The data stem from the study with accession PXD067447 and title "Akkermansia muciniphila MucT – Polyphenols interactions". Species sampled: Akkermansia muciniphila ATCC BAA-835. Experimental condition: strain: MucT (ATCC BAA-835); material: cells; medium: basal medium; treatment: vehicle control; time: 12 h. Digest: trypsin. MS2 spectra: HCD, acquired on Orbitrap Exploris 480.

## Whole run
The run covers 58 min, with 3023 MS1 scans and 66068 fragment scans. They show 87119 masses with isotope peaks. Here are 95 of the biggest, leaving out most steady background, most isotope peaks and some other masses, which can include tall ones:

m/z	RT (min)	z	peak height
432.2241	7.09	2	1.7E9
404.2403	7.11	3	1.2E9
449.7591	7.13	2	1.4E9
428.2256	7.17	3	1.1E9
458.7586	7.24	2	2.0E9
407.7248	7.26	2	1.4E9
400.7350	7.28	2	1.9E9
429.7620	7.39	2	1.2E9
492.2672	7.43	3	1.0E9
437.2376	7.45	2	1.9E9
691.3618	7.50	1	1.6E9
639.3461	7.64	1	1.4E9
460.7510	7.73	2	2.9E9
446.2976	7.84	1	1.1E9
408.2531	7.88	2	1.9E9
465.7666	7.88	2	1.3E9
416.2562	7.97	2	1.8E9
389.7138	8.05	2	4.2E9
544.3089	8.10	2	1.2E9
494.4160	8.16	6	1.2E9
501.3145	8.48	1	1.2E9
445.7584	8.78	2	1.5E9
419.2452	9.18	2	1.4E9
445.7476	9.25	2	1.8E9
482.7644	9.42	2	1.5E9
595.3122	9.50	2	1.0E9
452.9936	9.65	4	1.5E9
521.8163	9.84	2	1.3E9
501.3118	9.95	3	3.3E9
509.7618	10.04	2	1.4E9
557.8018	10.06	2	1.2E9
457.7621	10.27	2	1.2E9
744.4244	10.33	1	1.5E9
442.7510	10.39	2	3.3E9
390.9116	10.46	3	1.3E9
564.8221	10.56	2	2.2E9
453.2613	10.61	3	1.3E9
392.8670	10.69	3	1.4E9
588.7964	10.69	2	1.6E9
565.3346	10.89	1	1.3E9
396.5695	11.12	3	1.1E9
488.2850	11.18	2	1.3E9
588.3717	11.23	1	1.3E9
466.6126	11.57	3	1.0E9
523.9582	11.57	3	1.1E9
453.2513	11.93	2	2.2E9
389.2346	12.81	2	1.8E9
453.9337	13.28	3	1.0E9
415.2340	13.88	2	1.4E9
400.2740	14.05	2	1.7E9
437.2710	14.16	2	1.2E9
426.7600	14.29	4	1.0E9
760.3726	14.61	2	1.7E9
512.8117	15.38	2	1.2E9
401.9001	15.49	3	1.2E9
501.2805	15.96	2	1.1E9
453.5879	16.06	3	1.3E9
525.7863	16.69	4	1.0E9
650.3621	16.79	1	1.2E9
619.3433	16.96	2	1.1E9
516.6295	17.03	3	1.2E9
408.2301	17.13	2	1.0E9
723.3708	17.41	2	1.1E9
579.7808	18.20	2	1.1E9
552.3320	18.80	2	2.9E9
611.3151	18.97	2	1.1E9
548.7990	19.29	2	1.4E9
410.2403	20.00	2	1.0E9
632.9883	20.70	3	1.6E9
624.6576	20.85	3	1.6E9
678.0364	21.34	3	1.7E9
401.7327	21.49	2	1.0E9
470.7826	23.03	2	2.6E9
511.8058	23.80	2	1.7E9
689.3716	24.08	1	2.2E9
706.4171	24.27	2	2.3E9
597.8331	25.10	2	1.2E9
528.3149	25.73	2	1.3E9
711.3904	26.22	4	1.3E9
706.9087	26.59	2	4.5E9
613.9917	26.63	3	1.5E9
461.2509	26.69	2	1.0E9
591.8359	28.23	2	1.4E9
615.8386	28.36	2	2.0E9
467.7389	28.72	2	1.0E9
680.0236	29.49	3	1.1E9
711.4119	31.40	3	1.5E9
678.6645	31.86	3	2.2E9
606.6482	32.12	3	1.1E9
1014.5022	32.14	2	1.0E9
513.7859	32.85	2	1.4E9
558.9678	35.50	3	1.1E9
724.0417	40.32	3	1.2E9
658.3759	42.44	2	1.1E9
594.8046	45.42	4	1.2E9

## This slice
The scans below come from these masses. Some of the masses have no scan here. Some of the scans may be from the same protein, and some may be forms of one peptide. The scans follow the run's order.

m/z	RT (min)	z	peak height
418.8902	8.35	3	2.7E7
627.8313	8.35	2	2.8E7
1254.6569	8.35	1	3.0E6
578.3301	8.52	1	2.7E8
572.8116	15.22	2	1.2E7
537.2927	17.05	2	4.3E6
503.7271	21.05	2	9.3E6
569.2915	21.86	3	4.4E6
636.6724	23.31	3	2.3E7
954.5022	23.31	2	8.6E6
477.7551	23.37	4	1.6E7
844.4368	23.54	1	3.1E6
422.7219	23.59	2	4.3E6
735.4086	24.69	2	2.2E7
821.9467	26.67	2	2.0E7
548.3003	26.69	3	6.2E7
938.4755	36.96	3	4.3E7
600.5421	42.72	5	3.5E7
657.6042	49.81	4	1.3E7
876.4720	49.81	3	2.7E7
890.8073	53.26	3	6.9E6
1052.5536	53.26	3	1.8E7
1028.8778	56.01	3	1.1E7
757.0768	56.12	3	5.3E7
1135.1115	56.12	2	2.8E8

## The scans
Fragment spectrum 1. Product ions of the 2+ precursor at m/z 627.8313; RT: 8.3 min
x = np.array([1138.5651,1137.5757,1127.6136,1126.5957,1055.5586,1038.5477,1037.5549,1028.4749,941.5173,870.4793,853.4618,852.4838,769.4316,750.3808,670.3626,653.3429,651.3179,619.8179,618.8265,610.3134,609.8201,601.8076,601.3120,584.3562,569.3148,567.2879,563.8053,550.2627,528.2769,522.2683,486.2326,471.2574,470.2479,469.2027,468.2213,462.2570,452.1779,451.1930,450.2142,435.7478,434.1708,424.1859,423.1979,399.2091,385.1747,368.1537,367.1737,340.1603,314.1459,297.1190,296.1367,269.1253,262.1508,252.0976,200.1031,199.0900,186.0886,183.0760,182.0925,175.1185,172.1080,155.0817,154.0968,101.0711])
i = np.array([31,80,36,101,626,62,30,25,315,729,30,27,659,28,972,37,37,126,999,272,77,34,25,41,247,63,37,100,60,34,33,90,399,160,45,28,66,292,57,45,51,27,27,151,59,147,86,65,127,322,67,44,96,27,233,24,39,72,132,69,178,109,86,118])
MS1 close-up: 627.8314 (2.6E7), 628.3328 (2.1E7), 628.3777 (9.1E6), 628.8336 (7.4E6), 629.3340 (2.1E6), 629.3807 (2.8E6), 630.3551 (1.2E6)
Match: QANATVTVAHSR (prob. 99%)
Fragment ions: 175.1185 y(1) | 262.1508 y(2) | 399.2091 y(3) | 470.2479 y(4) | 569.3148 y(5) | 670.3626 y(6) | 769.4316 y(7) | 870.4793 y(8) | 435.7478 y(8)^2 | 941.5173 y(9) | 471.2574 y(9)^2 | 1055.5586 y(10) | 1126.5957 y(11) | 563.8053 y(11)^2 | 200.1031 b(2) | 314.1459 b(3) | 486.2326 b(5) | 653.3429 y(6)-NH3 | 462.2570 y(9)-H2O^2 | 1037.5549 y(10)-H2O | 182.0925 b(2)-H2O | 183.0760 b(2)-NH3 | 296.1367 b(3)-H2O | 297.1190 b(3)-NH3 | 367.1737 b(4)-H2O | 368.1537 b(4)-NH3 | 468.2213 b(5)-H2O | 469.2027 b(5)-NH3 | 567.2879 b(6)-H2O | 101.0711 a(1) | 172.1080 a(2) | 618.8265 parent-H2O^2 | 186.0886 internal AN

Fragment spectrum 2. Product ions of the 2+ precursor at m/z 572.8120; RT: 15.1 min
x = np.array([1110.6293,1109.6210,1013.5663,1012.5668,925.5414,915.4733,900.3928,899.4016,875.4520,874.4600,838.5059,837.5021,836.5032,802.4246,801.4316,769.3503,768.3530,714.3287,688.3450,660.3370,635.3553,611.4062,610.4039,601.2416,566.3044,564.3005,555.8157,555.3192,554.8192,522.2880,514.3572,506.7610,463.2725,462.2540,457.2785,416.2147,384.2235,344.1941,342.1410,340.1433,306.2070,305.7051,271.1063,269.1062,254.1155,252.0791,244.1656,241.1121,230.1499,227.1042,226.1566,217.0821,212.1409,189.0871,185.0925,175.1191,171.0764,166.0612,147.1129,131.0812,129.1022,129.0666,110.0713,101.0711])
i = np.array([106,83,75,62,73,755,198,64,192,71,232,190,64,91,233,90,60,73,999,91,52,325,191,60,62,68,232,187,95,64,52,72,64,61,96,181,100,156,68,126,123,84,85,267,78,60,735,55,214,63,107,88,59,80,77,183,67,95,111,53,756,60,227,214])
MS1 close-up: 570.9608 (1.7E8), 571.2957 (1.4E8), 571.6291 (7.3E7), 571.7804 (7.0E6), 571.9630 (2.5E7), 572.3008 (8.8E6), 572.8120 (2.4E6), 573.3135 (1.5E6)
Match: TKNLPELC[Propionamide]R (prob. 75%)
Fragment ions: 175.1191 y(1) | 462.2540 y(3) | 688.3450 y(5) | 801.4316 y(6) | 915.4733 y(7) | 522.2880 y(8)^2 | 230.1499 b(2) | 344.1941 b(3) | 457.2785 b(4) | 212.1409 b(2)-H2O | 564.3005 parent-NH3^2

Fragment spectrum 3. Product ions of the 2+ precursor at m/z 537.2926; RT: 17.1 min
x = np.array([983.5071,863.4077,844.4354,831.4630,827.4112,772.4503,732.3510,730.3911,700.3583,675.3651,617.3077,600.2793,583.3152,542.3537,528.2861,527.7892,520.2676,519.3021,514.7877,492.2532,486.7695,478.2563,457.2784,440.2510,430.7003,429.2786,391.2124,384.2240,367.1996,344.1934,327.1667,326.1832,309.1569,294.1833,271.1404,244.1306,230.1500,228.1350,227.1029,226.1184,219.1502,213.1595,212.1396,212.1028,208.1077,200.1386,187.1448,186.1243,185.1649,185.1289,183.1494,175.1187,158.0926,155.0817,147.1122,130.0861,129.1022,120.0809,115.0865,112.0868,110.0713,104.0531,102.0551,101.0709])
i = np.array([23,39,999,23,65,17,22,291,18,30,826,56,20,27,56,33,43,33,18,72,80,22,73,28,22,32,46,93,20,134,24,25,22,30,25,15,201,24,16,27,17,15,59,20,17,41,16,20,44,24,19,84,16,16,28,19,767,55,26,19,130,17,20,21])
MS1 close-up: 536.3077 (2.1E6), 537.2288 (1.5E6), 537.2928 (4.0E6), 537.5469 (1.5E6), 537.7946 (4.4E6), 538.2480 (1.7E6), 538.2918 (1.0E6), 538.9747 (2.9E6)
Match: TKNLPELCR (prob. 99%)
Fragment ions: 175.1187 y(1) | 391.2124 y(3) | 617.3077 y(5) | 309.1569 y(5)^2 | 730.3911 y(6) | 844.4354 y(7) | 486.7695 y(8)^2 | 230.1500 b(2) | 344.1934 b(3) | 457.2784 b(4) | 158.0926 y(1)-NH3 | 600.2793 y(5)-NH3 | 827.4112 y(7)-NH3 | 478.2563 y(8)-NH3^2 | 212.1396 b(2)-H2O | 326.1832 b(3)-H2O | 327.1667 b(3)-NH3 | 440.2510 b(4)-NH3 | 528.2861 parent-H2O^2 | 200.1386 internal NL-CO | 227.1029 internal PE | 228.1350 internal NL | 102.0551 immonium E | 112.0868 immonium R-NH3

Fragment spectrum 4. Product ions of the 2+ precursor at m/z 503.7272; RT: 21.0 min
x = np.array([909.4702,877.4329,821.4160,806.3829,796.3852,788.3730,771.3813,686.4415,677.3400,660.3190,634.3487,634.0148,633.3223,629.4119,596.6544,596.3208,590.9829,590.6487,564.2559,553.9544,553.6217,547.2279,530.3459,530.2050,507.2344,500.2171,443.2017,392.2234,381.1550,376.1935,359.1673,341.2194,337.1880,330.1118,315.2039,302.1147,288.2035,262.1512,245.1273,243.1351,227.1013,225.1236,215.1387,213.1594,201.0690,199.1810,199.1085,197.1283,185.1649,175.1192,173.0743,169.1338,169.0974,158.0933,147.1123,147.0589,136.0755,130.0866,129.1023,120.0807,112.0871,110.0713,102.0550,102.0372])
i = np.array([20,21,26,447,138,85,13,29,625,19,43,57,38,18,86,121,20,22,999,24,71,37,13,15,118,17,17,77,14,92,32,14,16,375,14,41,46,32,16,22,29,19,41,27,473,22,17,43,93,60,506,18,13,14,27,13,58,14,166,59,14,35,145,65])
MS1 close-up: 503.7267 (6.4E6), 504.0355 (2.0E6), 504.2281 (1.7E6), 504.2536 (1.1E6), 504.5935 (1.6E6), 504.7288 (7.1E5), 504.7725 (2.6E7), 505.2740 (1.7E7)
Match: [Delta:H(2)C(2)]-CAELGMNSR (prob. 90%)
Fragment ions: 175.1192 y(1) | 262.1512 y(2) | 376.1935 y(3) | 507.2344 y(4) | 564.2559 y(5) | 677.3400 y(6) | 806.3829 y(7) | 201.0690 b(2) | 330.1118 b(3) | 500.2171 b(5) | 158.0933 y(1)-NH3 | 245.1273 y(2)-NH3 | 359.1673 y(3)-NH3 | 547.2279 y(5)-NH3 | 660.3190 y(6)-NH3 | 788.3730 y(7)-H2O | 102.0372 a(1) | 173.0743 a(2) | 302.1147 a(3) | 215.1387 internal EL-CO | 225.1236 internal EL-H2O | 243.1351 internal EL | 102.0550 immonium E | 112.0871 immonium R-NH3

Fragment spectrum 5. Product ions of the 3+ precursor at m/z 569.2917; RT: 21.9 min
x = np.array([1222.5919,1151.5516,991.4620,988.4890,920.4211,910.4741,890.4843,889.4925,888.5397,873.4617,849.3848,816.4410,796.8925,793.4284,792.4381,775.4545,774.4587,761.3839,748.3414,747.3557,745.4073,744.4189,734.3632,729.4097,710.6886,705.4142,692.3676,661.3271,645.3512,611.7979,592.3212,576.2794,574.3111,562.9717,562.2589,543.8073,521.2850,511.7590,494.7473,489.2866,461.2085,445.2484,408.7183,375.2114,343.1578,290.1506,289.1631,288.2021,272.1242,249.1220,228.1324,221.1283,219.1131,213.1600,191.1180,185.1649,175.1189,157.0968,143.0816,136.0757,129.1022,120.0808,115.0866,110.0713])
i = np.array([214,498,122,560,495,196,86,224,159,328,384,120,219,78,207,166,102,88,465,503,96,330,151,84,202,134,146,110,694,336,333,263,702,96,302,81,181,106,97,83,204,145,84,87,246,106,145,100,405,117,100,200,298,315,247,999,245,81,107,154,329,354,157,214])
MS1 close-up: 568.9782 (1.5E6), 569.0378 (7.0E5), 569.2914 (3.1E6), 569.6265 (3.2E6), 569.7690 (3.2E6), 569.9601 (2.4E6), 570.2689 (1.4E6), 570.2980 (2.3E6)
Match: IVGDVAYDEVAPKC[Propionamide]R (prob. 75%)
Fragment ions: 175.1189 y(1) | 574.3111 y(4) | 645.3512 y(5) | 744.4189 y(6) | 873.4617 y(7) | 988.4890 y(8) | 494.7473 y(8)^2 | 1151.5516 y(9) | 576.2794 y(9)^2 | 1222.5919 y(10) | 611.7979 y(10)^2 | 661.3271 y(11)^2 | 747.3557 y(13)^2 | 796.8925 y(14)^2 | 213.1600 b(2) | 185.1649 a(2) | 129.1022 internal VG-CO | 157.0968 internal VG | 272.1242 internal VGD | 136.0757 immonium Y

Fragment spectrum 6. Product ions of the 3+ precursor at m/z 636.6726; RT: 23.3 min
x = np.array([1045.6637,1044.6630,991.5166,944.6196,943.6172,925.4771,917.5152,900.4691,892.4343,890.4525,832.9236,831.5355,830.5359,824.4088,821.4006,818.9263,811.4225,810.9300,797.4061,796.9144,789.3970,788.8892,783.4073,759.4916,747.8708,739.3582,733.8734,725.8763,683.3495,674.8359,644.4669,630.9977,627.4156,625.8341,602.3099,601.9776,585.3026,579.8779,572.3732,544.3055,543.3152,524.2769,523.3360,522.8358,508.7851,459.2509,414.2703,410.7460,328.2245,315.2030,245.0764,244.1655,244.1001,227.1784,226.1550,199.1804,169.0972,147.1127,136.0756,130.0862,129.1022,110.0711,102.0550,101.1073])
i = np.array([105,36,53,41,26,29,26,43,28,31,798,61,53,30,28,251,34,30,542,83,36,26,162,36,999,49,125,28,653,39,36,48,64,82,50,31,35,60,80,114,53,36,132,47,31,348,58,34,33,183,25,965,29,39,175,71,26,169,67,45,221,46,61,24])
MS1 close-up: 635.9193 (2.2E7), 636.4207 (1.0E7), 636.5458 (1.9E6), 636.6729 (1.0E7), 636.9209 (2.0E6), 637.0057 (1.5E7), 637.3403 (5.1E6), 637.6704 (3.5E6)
Match: RGYRIVGDVAYDEVAPK (prob. 99%)
Fragment ions: 147.1127 y(1) | 244.1655 y(2) | 315.2030 y(3) | 414.2703 y(4) | 543.3152 y(5) | 821.4006 y(7) | 892.4343 y(8) | 991.5166 y(9) | 459.2509 b(8)^2 | 508.7851 b(9)^2 | 544.3055 b(10)^2 | 625.8341 b(11)^2 | 683.3495 b(12)^2 | 747.8708 b(13)^2 | 797.4061 b(14)^2 | 832.9236 b(15)^2 | 129.1022 y(1)-H2O | 130.0862 y(1)-NH3 | 226.1550 y(2)-H2O | 900.4691 b(8)-NH3 | 674.8359 b(12)-NH3^2 | 739.3582 b(13)-NH3^2 | 788.8892 b(14)-NH3^2 | 824.4088 b(15)-NH3^2 | 630.9977 parent-NH3^3 | 169.0972 internal AP | 245.0764 internal DE | 101.1073 immonium K | 102.0550 immonium E | 136.0756 immonium Y | 789.3970 b(14)-NH3^2 iso1

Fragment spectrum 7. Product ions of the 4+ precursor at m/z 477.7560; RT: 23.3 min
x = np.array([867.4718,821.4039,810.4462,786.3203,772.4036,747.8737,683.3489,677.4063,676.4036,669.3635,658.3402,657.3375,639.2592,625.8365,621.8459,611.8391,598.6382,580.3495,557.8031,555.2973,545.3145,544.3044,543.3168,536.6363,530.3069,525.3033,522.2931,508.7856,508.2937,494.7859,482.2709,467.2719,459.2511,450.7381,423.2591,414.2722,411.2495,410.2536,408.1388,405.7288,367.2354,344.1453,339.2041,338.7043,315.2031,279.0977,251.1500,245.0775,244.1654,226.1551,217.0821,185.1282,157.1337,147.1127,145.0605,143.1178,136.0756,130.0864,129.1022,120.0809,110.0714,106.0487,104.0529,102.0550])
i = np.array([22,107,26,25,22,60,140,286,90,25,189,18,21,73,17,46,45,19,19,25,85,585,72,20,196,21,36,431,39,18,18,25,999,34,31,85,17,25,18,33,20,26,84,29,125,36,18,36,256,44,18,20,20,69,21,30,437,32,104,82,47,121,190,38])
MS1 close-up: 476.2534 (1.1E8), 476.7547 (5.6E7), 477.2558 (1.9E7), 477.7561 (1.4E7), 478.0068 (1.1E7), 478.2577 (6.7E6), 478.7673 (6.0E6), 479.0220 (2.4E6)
The same neutral mass as scan 6, at another charge and at about the same time. Shared peaks include that scan's b(12)^2, b(13)^2, y(1), y(2), y(3), y(4), y(5) and y(7).
Match: RGYRIVGDVAYDEVAPK (prob. 99%)
Fragment ions: 147.1127 y(1) | 244.1654 y(2) | 315.2031 y(3) | 414.2722 y(4) | 543.3168 y(5) | 658.3402 y(6) | 821.4039 y(7) | 459.2511 b(8)^2 | 508.7856 b(9)^2 | 544.3044 b(10)^2 | 625.8365 b(11)^2 | 683.3489 b(12)^2 | 747.8737 b(13)^2 | 129.1022 y(1)-H2O | 130.0864 y(1)-NH3 | 226.1551 y(2)-H2O | 525.3033 y(5)-H2O | 450.7381 b(8)-NH3^2 | 217.0821 internal DE-CO | 245.0775 internal DE | 279.0977 internal YD | 344.1453 internal DEV | 408.1388 internal YDE | 102.0550 immonium E | 136.0756 immonium Y

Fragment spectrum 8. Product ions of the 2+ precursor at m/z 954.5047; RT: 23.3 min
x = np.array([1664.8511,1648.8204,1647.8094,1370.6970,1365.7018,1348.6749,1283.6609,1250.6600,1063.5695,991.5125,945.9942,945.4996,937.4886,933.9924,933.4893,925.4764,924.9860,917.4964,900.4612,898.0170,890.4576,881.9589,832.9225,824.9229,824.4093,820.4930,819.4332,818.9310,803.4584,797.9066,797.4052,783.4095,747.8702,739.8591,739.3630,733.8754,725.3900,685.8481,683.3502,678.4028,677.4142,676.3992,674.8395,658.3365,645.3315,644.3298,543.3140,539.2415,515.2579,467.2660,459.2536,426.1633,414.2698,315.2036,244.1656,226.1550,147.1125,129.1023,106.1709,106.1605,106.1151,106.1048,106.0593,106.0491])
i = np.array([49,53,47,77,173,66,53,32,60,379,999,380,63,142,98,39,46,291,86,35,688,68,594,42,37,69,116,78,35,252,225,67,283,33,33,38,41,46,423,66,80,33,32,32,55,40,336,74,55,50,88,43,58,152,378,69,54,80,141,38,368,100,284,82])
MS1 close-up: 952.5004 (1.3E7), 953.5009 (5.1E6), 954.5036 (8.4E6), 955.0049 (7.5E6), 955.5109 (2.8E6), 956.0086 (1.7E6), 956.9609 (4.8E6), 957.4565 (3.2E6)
The same neutral mass as scan 7, in a different charge state and at about the same time. Shared peaks include that scan's b(12)^2, b(13)^2, y(1), y(2), y(3), y(4), y(5) and y(6).
Match: RGYRIVGDVAYDEVAPK (prob. 90%)
Fragment ions: 147.1125 y(1) | 244.1656 y(2) | 315.2036 y(3) | 414.2698 y(4) | 543.3140 y(5) | 658.3365 y(6) | 991.5125 y(9) | 917.4964 b(8) | 459.2536 b(8)^2 | 1250.6600 b(11) | 1365.7018 b(12) | 683.3502 b(12)^2 | 747.8702 b(13)^2 | 797.4052 b(14)^2 | 1664.8511 b(15) | 832.9225 b(15)^2 | 129.1023 y(1)-H2O | 226.1550 y(2)-H2O | 900.4612 b(8)-NH3 | 1348.6749 b(12)-NH3 | 674.8395 b(12)-NH3^2 | 739.3630 b(13)-NH3^2 | 1647.8094 b(15)-NH3 | 824.4093 b(15)-NH3^2 | 945.4996 parent-H2O^2 | 945.9942 parent-NH3^2 | 739.8591 b(13)-NH3^2 iso1 | 797.9066 b(14)^2 iso1 | 1648.8204 b(15)-NH3 iso1

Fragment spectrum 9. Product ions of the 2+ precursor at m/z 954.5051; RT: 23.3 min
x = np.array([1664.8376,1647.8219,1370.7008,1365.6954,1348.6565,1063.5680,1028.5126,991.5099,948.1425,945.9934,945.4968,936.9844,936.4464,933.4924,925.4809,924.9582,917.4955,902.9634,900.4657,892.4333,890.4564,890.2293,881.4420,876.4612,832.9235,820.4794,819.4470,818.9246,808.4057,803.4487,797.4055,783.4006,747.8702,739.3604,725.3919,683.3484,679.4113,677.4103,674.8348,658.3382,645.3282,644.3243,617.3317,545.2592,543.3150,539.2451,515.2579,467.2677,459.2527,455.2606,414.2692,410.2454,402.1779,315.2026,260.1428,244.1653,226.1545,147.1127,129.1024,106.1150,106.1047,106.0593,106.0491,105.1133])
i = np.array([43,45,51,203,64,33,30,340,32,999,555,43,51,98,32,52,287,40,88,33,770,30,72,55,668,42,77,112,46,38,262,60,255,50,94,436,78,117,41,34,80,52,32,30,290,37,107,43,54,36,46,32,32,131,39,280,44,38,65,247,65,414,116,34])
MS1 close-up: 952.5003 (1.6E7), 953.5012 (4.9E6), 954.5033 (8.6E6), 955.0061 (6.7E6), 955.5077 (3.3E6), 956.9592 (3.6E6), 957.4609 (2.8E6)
Same neutral mass as scan 6, in a different charge state and at about the same time. The peaks in common include scan 6's b(15)^2, y(1), y(2), y(3), y(4), y(5), y(8) and y(9).
Match: RGYRIVGDVAYDEVAPK (prob. 99%)
Fragment ions: 147.1127 y(1) | 244.1653 y(2) | 315.2026 y(3) | 414.2692 y(4) | 543.3150 y(5) | 658.3382 y(6) | 892.4333 y(8) | 991.5099 y(9) | 917.4955 b(8) | 459.2527 b(8)^2 | 1365.6954 b(12) | 683.3484 b(12)^2 | 747.8702 b(13)^2 | 797.4055 b(14)^2 | 1664.8376 b(15) | 832.9235 b(15)^2 | 881.4420 b(16)^2 | 129.1024 y(1)-H2O | 226.1545 y(2)-H2O | 545.2592 y(10)-NH3^2 | 900.4657 b(8)-NH3 | 1348.6565 b(12)-NH3 | 674.8348 b(12)-NH3^2 | 739.3604 b(13)-NH3^2 | 1647.8219 b(15)-NH3 | 945.4968 parent-H2O^2 | 945.9934 parent-NH3^2

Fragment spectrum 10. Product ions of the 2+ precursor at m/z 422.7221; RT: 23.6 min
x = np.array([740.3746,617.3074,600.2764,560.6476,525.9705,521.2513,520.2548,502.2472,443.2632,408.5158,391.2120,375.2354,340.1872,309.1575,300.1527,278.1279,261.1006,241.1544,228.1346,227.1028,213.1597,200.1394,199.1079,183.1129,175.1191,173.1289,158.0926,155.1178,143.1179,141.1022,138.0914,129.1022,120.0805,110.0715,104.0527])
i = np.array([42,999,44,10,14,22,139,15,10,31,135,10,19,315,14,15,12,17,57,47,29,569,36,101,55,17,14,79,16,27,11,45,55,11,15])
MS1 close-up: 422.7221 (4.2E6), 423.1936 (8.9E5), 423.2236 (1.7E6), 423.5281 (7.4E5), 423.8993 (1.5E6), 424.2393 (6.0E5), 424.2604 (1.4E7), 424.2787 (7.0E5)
Relative to scan 3, this peptide measures about 229.14 Da lighter. Recurring here: that scan's y(1), y(3), y(5) and y(5)^2. Moved by the same mass: that scan's b(4) to 228.1346 (b(2) here).
Match: NLPELCR (prob. 99%)
Fragment ions: 175.1191 y(1) | 278.1279 y(2) | 391.2120 y(3) | 520.2548 y(4) | 617.3074 y(5) | 309.1575 y(5)^2 | 228.1346 b(2) | 158.0926 y(1)-NH3 | 261.1006 y(2)-NH3 | 502.2472 y(4)-H2O | 600.2764 y(5)-NH3 | 300.1527 y(5)-H2O^2 | 200.1394 a(2) | 199.1079 internal PE-CO | 227.1028 internal PE | 340.1872 internal LPE

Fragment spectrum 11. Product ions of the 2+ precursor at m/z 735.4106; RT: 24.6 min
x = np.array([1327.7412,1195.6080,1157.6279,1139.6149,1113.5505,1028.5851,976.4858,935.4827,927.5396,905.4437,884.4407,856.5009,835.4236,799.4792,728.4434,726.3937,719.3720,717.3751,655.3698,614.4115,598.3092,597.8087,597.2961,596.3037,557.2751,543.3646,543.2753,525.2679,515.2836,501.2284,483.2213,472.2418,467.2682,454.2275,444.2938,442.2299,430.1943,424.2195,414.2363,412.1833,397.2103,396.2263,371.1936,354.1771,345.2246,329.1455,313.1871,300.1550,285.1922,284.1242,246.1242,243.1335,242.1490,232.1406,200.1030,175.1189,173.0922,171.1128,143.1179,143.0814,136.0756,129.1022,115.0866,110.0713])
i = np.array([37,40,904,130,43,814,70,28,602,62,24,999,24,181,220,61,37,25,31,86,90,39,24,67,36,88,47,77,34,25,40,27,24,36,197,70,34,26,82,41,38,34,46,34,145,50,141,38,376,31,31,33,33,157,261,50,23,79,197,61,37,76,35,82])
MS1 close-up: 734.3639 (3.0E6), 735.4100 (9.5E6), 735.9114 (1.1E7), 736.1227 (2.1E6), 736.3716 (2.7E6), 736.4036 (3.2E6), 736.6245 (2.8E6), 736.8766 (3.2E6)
Match: AAGIETAGANAVVIGR (prob. 99%)
Fragment ions: 175.1189 y(1) | 232.1406 y(2) | 345.2246 y(3) | 444.2938 y(4) | 543.3646 y(5) | 728.4434 y(7) | 799.4792 y(8) | 856.5009 y(9) | 927.5396 y(10) | 1028.5851 y(11) | 1157.6279 y(12) | 1327.7412 y(14) | 143.0814 b(2) | 200.1030 b(3) | 313.1871 b(4) | 442.2299 b(5) | 543.2753 b(6) | 1139.6149 y(12)-H2O | 655.3698 y(14)-H2O^2 | 424.2195 b(5)-H2O | 525.2679 b(6)-H2O | 596.3037 b(7)-H2O | 115.0866 a(2) | 285.1922 a(4) | 414.2363 a(5) | 515.2836 a(6) | 143.1179 internal GI-CO | 171.1128 internal GI | 242.1490 internal AGI | 243.1335 internal IE | 300.1550 internal GIE | 371.1936 internal AGIE
Another precursor seems to contribute: TAIAHAWLTEGSGR (2+), giving 173.0922 b(2) | 719.3720 y(7) | 905.4437 y(8) | 976.4858 y(9) | 1113.5505 y(10)

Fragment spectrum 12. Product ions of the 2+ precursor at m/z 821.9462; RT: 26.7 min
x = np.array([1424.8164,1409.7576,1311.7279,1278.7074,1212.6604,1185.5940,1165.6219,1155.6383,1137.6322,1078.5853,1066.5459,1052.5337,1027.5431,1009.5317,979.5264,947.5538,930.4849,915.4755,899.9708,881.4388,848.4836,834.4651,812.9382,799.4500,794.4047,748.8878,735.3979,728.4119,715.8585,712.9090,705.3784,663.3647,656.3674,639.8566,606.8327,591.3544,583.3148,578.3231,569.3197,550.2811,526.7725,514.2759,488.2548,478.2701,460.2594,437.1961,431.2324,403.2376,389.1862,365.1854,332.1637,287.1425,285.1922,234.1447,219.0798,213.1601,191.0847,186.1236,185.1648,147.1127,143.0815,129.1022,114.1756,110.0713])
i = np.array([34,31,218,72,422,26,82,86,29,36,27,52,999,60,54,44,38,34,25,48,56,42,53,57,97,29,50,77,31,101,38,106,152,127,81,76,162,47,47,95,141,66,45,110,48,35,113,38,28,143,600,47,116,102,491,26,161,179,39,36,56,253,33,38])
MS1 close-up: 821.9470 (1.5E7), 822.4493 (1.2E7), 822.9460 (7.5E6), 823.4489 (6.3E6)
Match: SMIVGKPMAHLLMSK (prob. 99%)
Fragment ions: 147.1127 y(1) | 234.1447 y(2) | 365.1854 y(3) | 478.2701 y(4) | 591.3544 y(5) | 728.4119 y(6) | 799.4500 y(7) | 930.4849 y(8) | 1027.5431 y(9) | 514.2759 y(9)^2 | 1155.6383 y(10) | 578.3231 y(10)^2 | 1212.6604 y(11) | 606.8327 y(11)^2 | 1311.7279 y(12) | 656.3674 y(12)^2 | 1424.8164 y(13) | 712.9090 y(13)^2 | 219.0798 b(2) | 332.1637 b(3) | 431.2324 b(4) | 488.2548 b(5) | 915.4755 b(9) | 1052.5337 b(10) | 526.7725 b(10)^2 | 1165.6219 b(11) | 583.3148 b(11)^2 | 1278.7074 b(12) | 639.8566 b(12)^2 | 1409.7576 b(13) | 705.3784 b(13)^2 | 748.8878 b(14)^2 | 129.1022 y(1)-H2O | 460.2594 y(4)-H2O | 1009.5317 y(9)-H2O | 1137.6322 y(10)-H2O | 569.3197 y(10)-H2O^2 | 191.0847 a(2) | 403.2376 a(4) | 812.9382 parent-H2O^2 | 185.1648 internal IV-CO | 186.1236 internal GK | 213.1601 internal IV | 285.1922 internal VGK | 437.1961 internal PMAH | 550.2811 internal PMAHL | 663.3647 internal PMAHLL | 110.0713 immonium H

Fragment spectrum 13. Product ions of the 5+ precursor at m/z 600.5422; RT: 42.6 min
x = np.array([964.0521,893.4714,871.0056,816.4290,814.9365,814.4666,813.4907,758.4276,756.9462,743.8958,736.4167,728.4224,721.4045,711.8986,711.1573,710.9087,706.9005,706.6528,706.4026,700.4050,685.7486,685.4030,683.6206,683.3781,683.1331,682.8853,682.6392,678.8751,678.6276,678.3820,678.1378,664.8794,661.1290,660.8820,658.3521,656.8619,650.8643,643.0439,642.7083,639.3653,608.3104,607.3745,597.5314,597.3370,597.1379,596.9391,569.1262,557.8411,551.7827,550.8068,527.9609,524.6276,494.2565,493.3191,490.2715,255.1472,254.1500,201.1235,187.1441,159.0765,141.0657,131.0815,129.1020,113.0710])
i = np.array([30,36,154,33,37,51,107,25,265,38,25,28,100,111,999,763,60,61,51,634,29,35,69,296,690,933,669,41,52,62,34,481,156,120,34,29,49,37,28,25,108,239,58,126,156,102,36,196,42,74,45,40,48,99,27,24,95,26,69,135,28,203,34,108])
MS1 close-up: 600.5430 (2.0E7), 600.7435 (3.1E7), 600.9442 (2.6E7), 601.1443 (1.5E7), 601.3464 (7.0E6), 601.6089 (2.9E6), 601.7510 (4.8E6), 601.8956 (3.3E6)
Match: not identified

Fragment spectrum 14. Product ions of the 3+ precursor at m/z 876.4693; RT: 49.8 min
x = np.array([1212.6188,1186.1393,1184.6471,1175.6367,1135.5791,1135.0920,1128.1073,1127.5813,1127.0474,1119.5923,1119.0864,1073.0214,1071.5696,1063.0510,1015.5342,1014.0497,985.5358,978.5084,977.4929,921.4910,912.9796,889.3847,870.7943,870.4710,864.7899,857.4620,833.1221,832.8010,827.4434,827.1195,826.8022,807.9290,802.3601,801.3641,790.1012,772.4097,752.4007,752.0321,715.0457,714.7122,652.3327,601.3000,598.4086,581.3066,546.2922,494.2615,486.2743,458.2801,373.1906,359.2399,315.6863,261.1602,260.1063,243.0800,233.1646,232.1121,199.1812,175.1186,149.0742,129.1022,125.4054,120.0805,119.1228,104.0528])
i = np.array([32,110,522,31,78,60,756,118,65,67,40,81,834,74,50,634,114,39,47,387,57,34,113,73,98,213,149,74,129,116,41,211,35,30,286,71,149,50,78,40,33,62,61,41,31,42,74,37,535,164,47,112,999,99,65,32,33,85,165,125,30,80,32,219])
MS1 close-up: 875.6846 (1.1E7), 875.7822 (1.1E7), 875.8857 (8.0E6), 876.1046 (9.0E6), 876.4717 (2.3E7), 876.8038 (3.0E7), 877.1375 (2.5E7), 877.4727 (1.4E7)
Match: MQIIDGKQVASQVLEEVERDIAR (prob. 99%)
Fragment ions: 175.1186 y(1) | 359.2399 y(3) | 315.6863 y(5)^2 | 494.2615 y(8)^2 | 772.4097 y(13)^2 | 807.9290 y(14)^2 | 857.4620 y(15)^2 | 921.4910 y(16)^2 | 985.5358 y(17)^2 | 1014.0497 y(18)^2 | 1071.5696 y(19)^2 | 1128.1073 y(20)^2 | 752.4007 y(20)^3 | 1184.6471 y(21)^2 | 790.1012 y(21)^3 | 260.1063 b(2) | 373.1906 b(3) | 486.2743 b(4) | 601.3000 b(5) | 1135.0920 b(20)^2 | 1212.6188 y(10)-NH3 | 912.9796 y(16)-NH3^2 | 1063.0510 y(19)-NH3^2 | 1119.0864 y(20)-H2O^2 | 1119.5923 y(20)-NH3^2 | 1175.6367 y(21)-H2O^2 | 243.0800 b(2)-NH3 | 232.1121 a(2) | 458.2801 a(4) | 870.4710 parent-H2O^3 | 870.7943 parent-NH3^3 | 104.0528 immonium M

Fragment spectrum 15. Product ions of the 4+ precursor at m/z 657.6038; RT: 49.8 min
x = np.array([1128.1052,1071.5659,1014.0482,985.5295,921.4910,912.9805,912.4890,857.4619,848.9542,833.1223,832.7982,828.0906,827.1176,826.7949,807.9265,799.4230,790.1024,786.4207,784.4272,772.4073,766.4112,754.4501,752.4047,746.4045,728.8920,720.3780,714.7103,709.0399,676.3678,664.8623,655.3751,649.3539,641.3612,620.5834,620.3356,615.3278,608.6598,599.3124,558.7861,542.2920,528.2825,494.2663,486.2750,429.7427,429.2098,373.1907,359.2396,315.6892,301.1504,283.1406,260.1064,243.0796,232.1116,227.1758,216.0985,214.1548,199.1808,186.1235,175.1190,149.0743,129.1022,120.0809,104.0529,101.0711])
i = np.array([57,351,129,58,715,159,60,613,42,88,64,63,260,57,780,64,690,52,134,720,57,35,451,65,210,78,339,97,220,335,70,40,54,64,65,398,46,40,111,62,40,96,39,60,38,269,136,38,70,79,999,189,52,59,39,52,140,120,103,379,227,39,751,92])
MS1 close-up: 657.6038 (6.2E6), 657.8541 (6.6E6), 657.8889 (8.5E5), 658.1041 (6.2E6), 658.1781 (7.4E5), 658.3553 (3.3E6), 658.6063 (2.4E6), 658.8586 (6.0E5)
The same neutral mass as scan 14, in a different charge state and at about the same time. Shared peaks include that scan's y(15)^2, y(16)^2, y(17)^2, y(18)^2, y(19)^2, y(20)^2, y(20)^3 and y(21)^3.
Match: MQIIDGKQVASQVLEEVERDIAR (prob. 99%)
Fragment ions: 175.1190 y(1) | 359.2396 y(3) | 315.6892 y(5)^2 | 429.7427 y(7)^2 | 494.2663 y(8)^2 | 558.7861 y(9)^2 | 615.3278 y(10)^2 | 664.8623 y(11)^2 | 728.8920 y(12)^2 | 772.4073 y(13)^2 | 807.9265 y(14)^2 | 857.4619 y(15)^2 | 921.4910 y(16)^2 | 985.5295 y(17)^2 | 1014.0482 y(18)^2 | 676.3678 y(18)^3 | 1071.5659 y(19)^2 | 714.7103 y(19)^3 | 1128.1052 y(20)^2 | 752.4047 y(20)^3 | 790.1024 y(21)^3 | 260.1064 b(2) | 373.1907 b(3) | 486.2750 b(4) | 786.4207 b(7) | 720.3780 y(12)-NH3^2 | 848.9542 y(15)-NH3^2 | 912.4890 y(16)-H2O^2 | 912.9805 y(16)-NH3^2 | 243.0796 b(2)-NH3 | 232.1116 a(2) | 186.1235 internal GK | 199.1808 internal II-CO | 216.0985 internal SQ | 227.1758 internal II | 301.1504 internal DGK | 429.2098 internal DGKQ | 101.0711 immonium Q | 104.0529 immonium M

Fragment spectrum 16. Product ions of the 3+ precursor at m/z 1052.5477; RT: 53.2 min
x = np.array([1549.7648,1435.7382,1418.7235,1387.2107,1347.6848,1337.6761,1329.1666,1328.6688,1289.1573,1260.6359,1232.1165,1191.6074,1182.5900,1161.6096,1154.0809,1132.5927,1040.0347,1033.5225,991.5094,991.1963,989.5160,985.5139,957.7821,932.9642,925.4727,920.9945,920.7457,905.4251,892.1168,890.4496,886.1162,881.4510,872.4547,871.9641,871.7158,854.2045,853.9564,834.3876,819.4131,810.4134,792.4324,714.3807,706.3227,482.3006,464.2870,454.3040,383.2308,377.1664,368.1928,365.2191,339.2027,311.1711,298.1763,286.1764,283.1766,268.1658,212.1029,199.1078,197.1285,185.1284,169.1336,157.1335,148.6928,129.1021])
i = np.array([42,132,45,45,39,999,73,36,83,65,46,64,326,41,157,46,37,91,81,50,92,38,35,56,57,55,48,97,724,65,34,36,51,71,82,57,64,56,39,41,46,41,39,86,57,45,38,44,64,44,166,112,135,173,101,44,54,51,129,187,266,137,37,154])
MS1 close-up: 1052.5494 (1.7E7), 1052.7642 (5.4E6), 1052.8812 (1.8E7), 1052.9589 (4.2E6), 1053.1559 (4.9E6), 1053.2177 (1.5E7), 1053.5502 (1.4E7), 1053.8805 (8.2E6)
Match: AITPVPGGVGPMTIAMLMANTVKAC[Propionamide]RQQTGA (prob. 65%)
Fragment ions: 834.3876 y(7) | 905.4251 y(8) | 1033.5225 y(9) | 1132.5927 y(10) | 1347.6848 y(12) | 1418.7235 y(13) | 1549.7648 y(14) | 932.9642 y(17)^2 | 989.5160 y(18)^2 | 1040.0347 y(19)^2 | 1154.0809 y(21)^2 | 1182.5900 y(22)^2 | 1232.1165 y(23)^2 | 1260.6359 y(24)^2 | 1289.1573 y(25)^2 | 1337.6761 y(26)^2 | 1387.2107 y(27)^2 | 1435.7382 y(28)^2 | 185.1284 b(2) | 286.1764 b(3) | 383.2308 b(4) | 482.3006 b(5) | 1328.6688 y(26)-H2O^2 | 1329.1666 y(26)-NH3^2 | 268.1658 b(3)-H2O | 365.2191 b(4)-H2O | 464.2870 b(5)-H2O | 157.1335 a(2) | 454.3040 a(5) | 169.1336 internal PV-CO | 197.1285 internal PV | 199.1078 internal TP | 212.1029 internal PGG | 298.1763 internal TPV | 311.1711 internal VPGG | 368.1928 internal PGGVG

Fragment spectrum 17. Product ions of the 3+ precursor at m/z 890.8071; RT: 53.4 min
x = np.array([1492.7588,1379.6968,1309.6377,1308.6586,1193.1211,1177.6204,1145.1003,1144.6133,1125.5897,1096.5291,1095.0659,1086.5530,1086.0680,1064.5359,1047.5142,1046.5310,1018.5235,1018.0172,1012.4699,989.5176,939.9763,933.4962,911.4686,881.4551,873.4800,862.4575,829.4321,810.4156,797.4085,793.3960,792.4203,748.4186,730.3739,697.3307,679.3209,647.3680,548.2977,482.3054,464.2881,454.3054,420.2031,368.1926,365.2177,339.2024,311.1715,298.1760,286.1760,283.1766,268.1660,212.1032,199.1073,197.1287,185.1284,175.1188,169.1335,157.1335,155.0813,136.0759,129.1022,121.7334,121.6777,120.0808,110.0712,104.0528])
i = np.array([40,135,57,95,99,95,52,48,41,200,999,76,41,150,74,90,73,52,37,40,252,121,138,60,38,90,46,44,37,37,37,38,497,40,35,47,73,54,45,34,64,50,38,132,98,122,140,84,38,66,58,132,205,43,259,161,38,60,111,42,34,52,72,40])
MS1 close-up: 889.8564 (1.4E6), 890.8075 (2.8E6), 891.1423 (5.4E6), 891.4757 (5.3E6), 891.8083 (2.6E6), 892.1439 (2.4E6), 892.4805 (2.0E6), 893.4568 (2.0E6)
Match: AITPVPGGVGPMTIAMLMANTVKAC[Propionamide]R (prob. 75%)
Fragment ions: 175.1188 y(1) | 420.2031 y(3) | 548.2977 y(4) | 647.3680 y(5) | 748.4186 y(6) | 862.4575 y(7) | 933.4962 y(8) | 1064.5359 y(9) | 1177.6204 y(10) | 1308.6586 y(11) | 1379.6968 y(12) | 797.4085 y(14)^2 | 911.4686 y(16)^2 | 939.9763 y(17)^2 | 989.5176 y(18)^2 | 1018.0172 y(19)^2 | 1046.5310 y(20)^2 | 1095.0659 y(21)^2 | 1193.1211 y(23)^2 | 829.4321 y(24)^3 | 185.1284 b(2) | 286.1760 b(3) | 1047.5142 y(9)-NH3 | 1086.5530 y(21)-NH3^2 | 268.1660 b(3)-H2O | 365.2177 b(4)-H2O | 464.2881 b(5)-H2O | 157.1335 a(2) | 155.0813 internal PG | 169.1335 internal PV-CO | 197.1287 internal PV | 199.1073 internal TP | 212.1032 internal PGG | 298.1760 internal TPV | 311.1715 internal VPGG | 368.1926 internal PGGVG | 104.0528 immonium M | 1018.5235 y(19)^2 iso1

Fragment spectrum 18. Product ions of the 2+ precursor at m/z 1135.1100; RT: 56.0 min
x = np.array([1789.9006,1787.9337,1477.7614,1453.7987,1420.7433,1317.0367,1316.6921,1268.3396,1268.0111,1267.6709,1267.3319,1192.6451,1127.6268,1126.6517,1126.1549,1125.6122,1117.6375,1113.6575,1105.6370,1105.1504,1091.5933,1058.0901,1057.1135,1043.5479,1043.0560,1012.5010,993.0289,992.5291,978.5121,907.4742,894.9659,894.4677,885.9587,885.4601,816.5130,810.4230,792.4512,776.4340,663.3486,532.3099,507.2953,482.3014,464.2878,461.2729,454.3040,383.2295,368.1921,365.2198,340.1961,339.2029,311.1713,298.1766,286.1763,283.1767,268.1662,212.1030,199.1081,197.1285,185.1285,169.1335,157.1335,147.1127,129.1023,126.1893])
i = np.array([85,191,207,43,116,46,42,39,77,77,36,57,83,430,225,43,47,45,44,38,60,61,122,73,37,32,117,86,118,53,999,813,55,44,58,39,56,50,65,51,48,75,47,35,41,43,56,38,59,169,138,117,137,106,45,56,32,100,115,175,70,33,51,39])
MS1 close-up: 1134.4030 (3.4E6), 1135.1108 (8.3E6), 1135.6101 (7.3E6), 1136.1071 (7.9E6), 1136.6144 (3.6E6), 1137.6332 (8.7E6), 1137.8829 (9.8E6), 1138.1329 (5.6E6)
Match: AITPVPGGVGPMTIAMLMANTVK (prob. 99%)
Fragment ions: 147.1127 y(1) | 461.2729 y(4) | 532.3099 y(5) | 663.3486 y(6) | 776.4340 y(7) | 907.4742 y(8) | 978.5121 y(9) | 1091.5933 y(10) | 1192.6451 y(11) | 1420.7433 y(13) | 1477.7614 y(14) | 1787.9337 y(18) | 894.4677 y(18)^2 | 992.5291 y(20)^2 | 1043.0560 y(21)^2 | 185.1285 b(2) | 286.1763 b(3) | 383.2295 b(4) | 482.3014 b(5) | 129.1023 y(1)-H2O | 885.4601 y(18)-H2O^2 | 885.9587 y(18)-NH3^2 | 268.1662 b(3)-H2O | 365.2198 b(4)-H2O | 464.2878 b(5)-H2O | 157.1335 a(2) | 454.3040 a(5) | 212.1030 internal PGG | 298.1766 internal TPV | 311.1713 internal VPGG | 368.1921 internal PGGVG | 507.2953 internal PVPGGV | 894.9659 y(18)^2 iso1 | 993.0289 y(20)^2 iso1

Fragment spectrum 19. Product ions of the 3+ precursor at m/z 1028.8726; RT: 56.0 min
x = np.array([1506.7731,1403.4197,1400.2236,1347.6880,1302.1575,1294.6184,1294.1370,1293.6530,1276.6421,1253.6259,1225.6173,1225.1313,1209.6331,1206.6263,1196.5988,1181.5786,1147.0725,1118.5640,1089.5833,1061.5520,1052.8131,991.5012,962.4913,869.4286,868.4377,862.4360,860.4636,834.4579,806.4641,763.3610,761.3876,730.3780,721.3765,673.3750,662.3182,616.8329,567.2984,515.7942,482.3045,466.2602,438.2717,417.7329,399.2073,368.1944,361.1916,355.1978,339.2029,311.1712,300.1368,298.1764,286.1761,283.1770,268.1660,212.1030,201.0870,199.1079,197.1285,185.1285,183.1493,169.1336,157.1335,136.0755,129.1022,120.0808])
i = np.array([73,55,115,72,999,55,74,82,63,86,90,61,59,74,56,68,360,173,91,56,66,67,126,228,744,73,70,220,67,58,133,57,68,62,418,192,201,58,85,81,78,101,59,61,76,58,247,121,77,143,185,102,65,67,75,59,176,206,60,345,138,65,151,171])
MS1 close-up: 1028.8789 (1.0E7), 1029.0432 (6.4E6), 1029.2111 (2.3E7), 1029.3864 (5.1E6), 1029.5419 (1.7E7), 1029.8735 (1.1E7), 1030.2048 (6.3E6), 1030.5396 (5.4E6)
Relative to scan 18, the neutral mass is about 815.39 Da heavier. The peaks in common include that scan's b(2), b(3) and b(5). Moved by the same mass, divided by the ion's charge: that scan's y(1) to 962.4913 (y(9) here), y(4) to 1276.6421 (y(12) here), y(5) to 1347.6880 (y(13) here), y(18)^2 to 1302.1575 (y(26)^2 here), y(20)^2 to 1400.2236 (y(28)^2 here).
Match: AITPVPGGVGPMTIAMLMANTVKACRQQTGA (prob. 90%)
Fragment ions: 763.3610 y(7) | 962.4913 y(9) | 1061.5520 y(10) | 1276.6421 y(12) | 1347.6880 y(13) | 1118.5640 y(21)^2 | 1147.0725 y(22)^2 | 1196.5988 y(23)^2 | 1225.1313 y(24)^2 | 1253.6259 y(25)^2 | 1302.1575 y(26)^2 | 1400.2236 y(28)^2 | 185.1285 b(2) | 286.1761 b(3) | 482.3045 b(5) | 1293.6530 y(26)-NH3^2 | 268.1660 b(3)-H2O | 157.1335 a(2) | 212.1030 internal PGG | 298.1764 internal TPV | 311.1712 internal VPGG | 368.1944 internal PGGVG
Another precursor seems to contribute: SAPVATGPVEGAADFILYDSMMVVPGMTEK (3+), giving 355.1978 b(4) | 662.3182 y(6) | 761.3876 y(7) | 860.4636 y(8) | 991.5012 y(9)

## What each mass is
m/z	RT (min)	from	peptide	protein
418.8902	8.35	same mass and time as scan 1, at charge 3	QANATVTVAHSR	folD
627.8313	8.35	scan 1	QANATVTVAHSR	folD
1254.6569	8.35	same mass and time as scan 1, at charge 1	QANATVTVAHSR	folD
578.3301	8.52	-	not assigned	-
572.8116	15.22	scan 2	TKNLPELC[Propionamide]R (uncertain)	folD, if the peptide is right
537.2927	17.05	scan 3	TKNLPELCR	folD
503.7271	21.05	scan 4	[Delta:H(2)C(2)]-CAELGMNSR	folD
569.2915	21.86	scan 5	IVGDVAYDEVAPKC[Propionamide]R (uncertain)	folD, if the peptide is right
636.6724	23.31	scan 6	RGYRIVGDVAYDEVAPK	folD
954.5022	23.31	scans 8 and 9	RGYRIVGDVAYDEVAPK	folD
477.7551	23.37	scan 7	RGYRIVGDVAYDEVAPK	folD
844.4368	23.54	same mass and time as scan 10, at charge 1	NLPELCR	folD
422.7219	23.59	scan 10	NLPELCR	folD
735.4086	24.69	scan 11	AAGIETAGANAVVIGR	folD
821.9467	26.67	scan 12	SMIVGKPMAHLLMSK	folD
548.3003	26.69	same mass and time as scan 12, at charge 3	SMIVGKPMAHLLMSK	folD
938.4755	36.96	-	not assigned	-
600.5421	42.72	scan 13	not assigned	-
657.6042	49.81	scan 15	MQIIDGKQVASQVLEEVERDIAR	folD
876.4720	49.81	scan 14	MQIIDGKQVASQVLEEVERDIAR	folD
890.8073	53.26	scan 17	AITPVPGGVGPMTIAMLMANTVKAC[Propionamide]R (uncertain)	folD, if the peptide is right
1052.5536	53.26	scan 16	AITPVPGGVGPMTIAMLMANTVKAC[Propionamide]RQQTGA (uncertain)	folD, if the peptide is right
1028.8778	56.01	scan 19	AITPVPGGVGPMTIAMLMANTVKACRQQTGA	folD
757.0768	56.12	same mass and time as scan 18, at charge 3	AITPVPGGVGPMTIAMLMANTVK	folD
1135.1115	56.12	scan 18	AITPVPGGVGPMTIAMLMANTVK	folD

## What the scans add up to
- Scans 1, 3, 4, 6, 7, 8, 9, 10, 11, 12, 14, 15, 18 and 19: 10 peptides of Bifunctional protein FolD (folD, B2UM17). These scans cover residues 1-23, 55-63, 150-201, 242-258 and 261-291 of its 291 residues. Scans 2, 5, 16 and 17 may belong here too.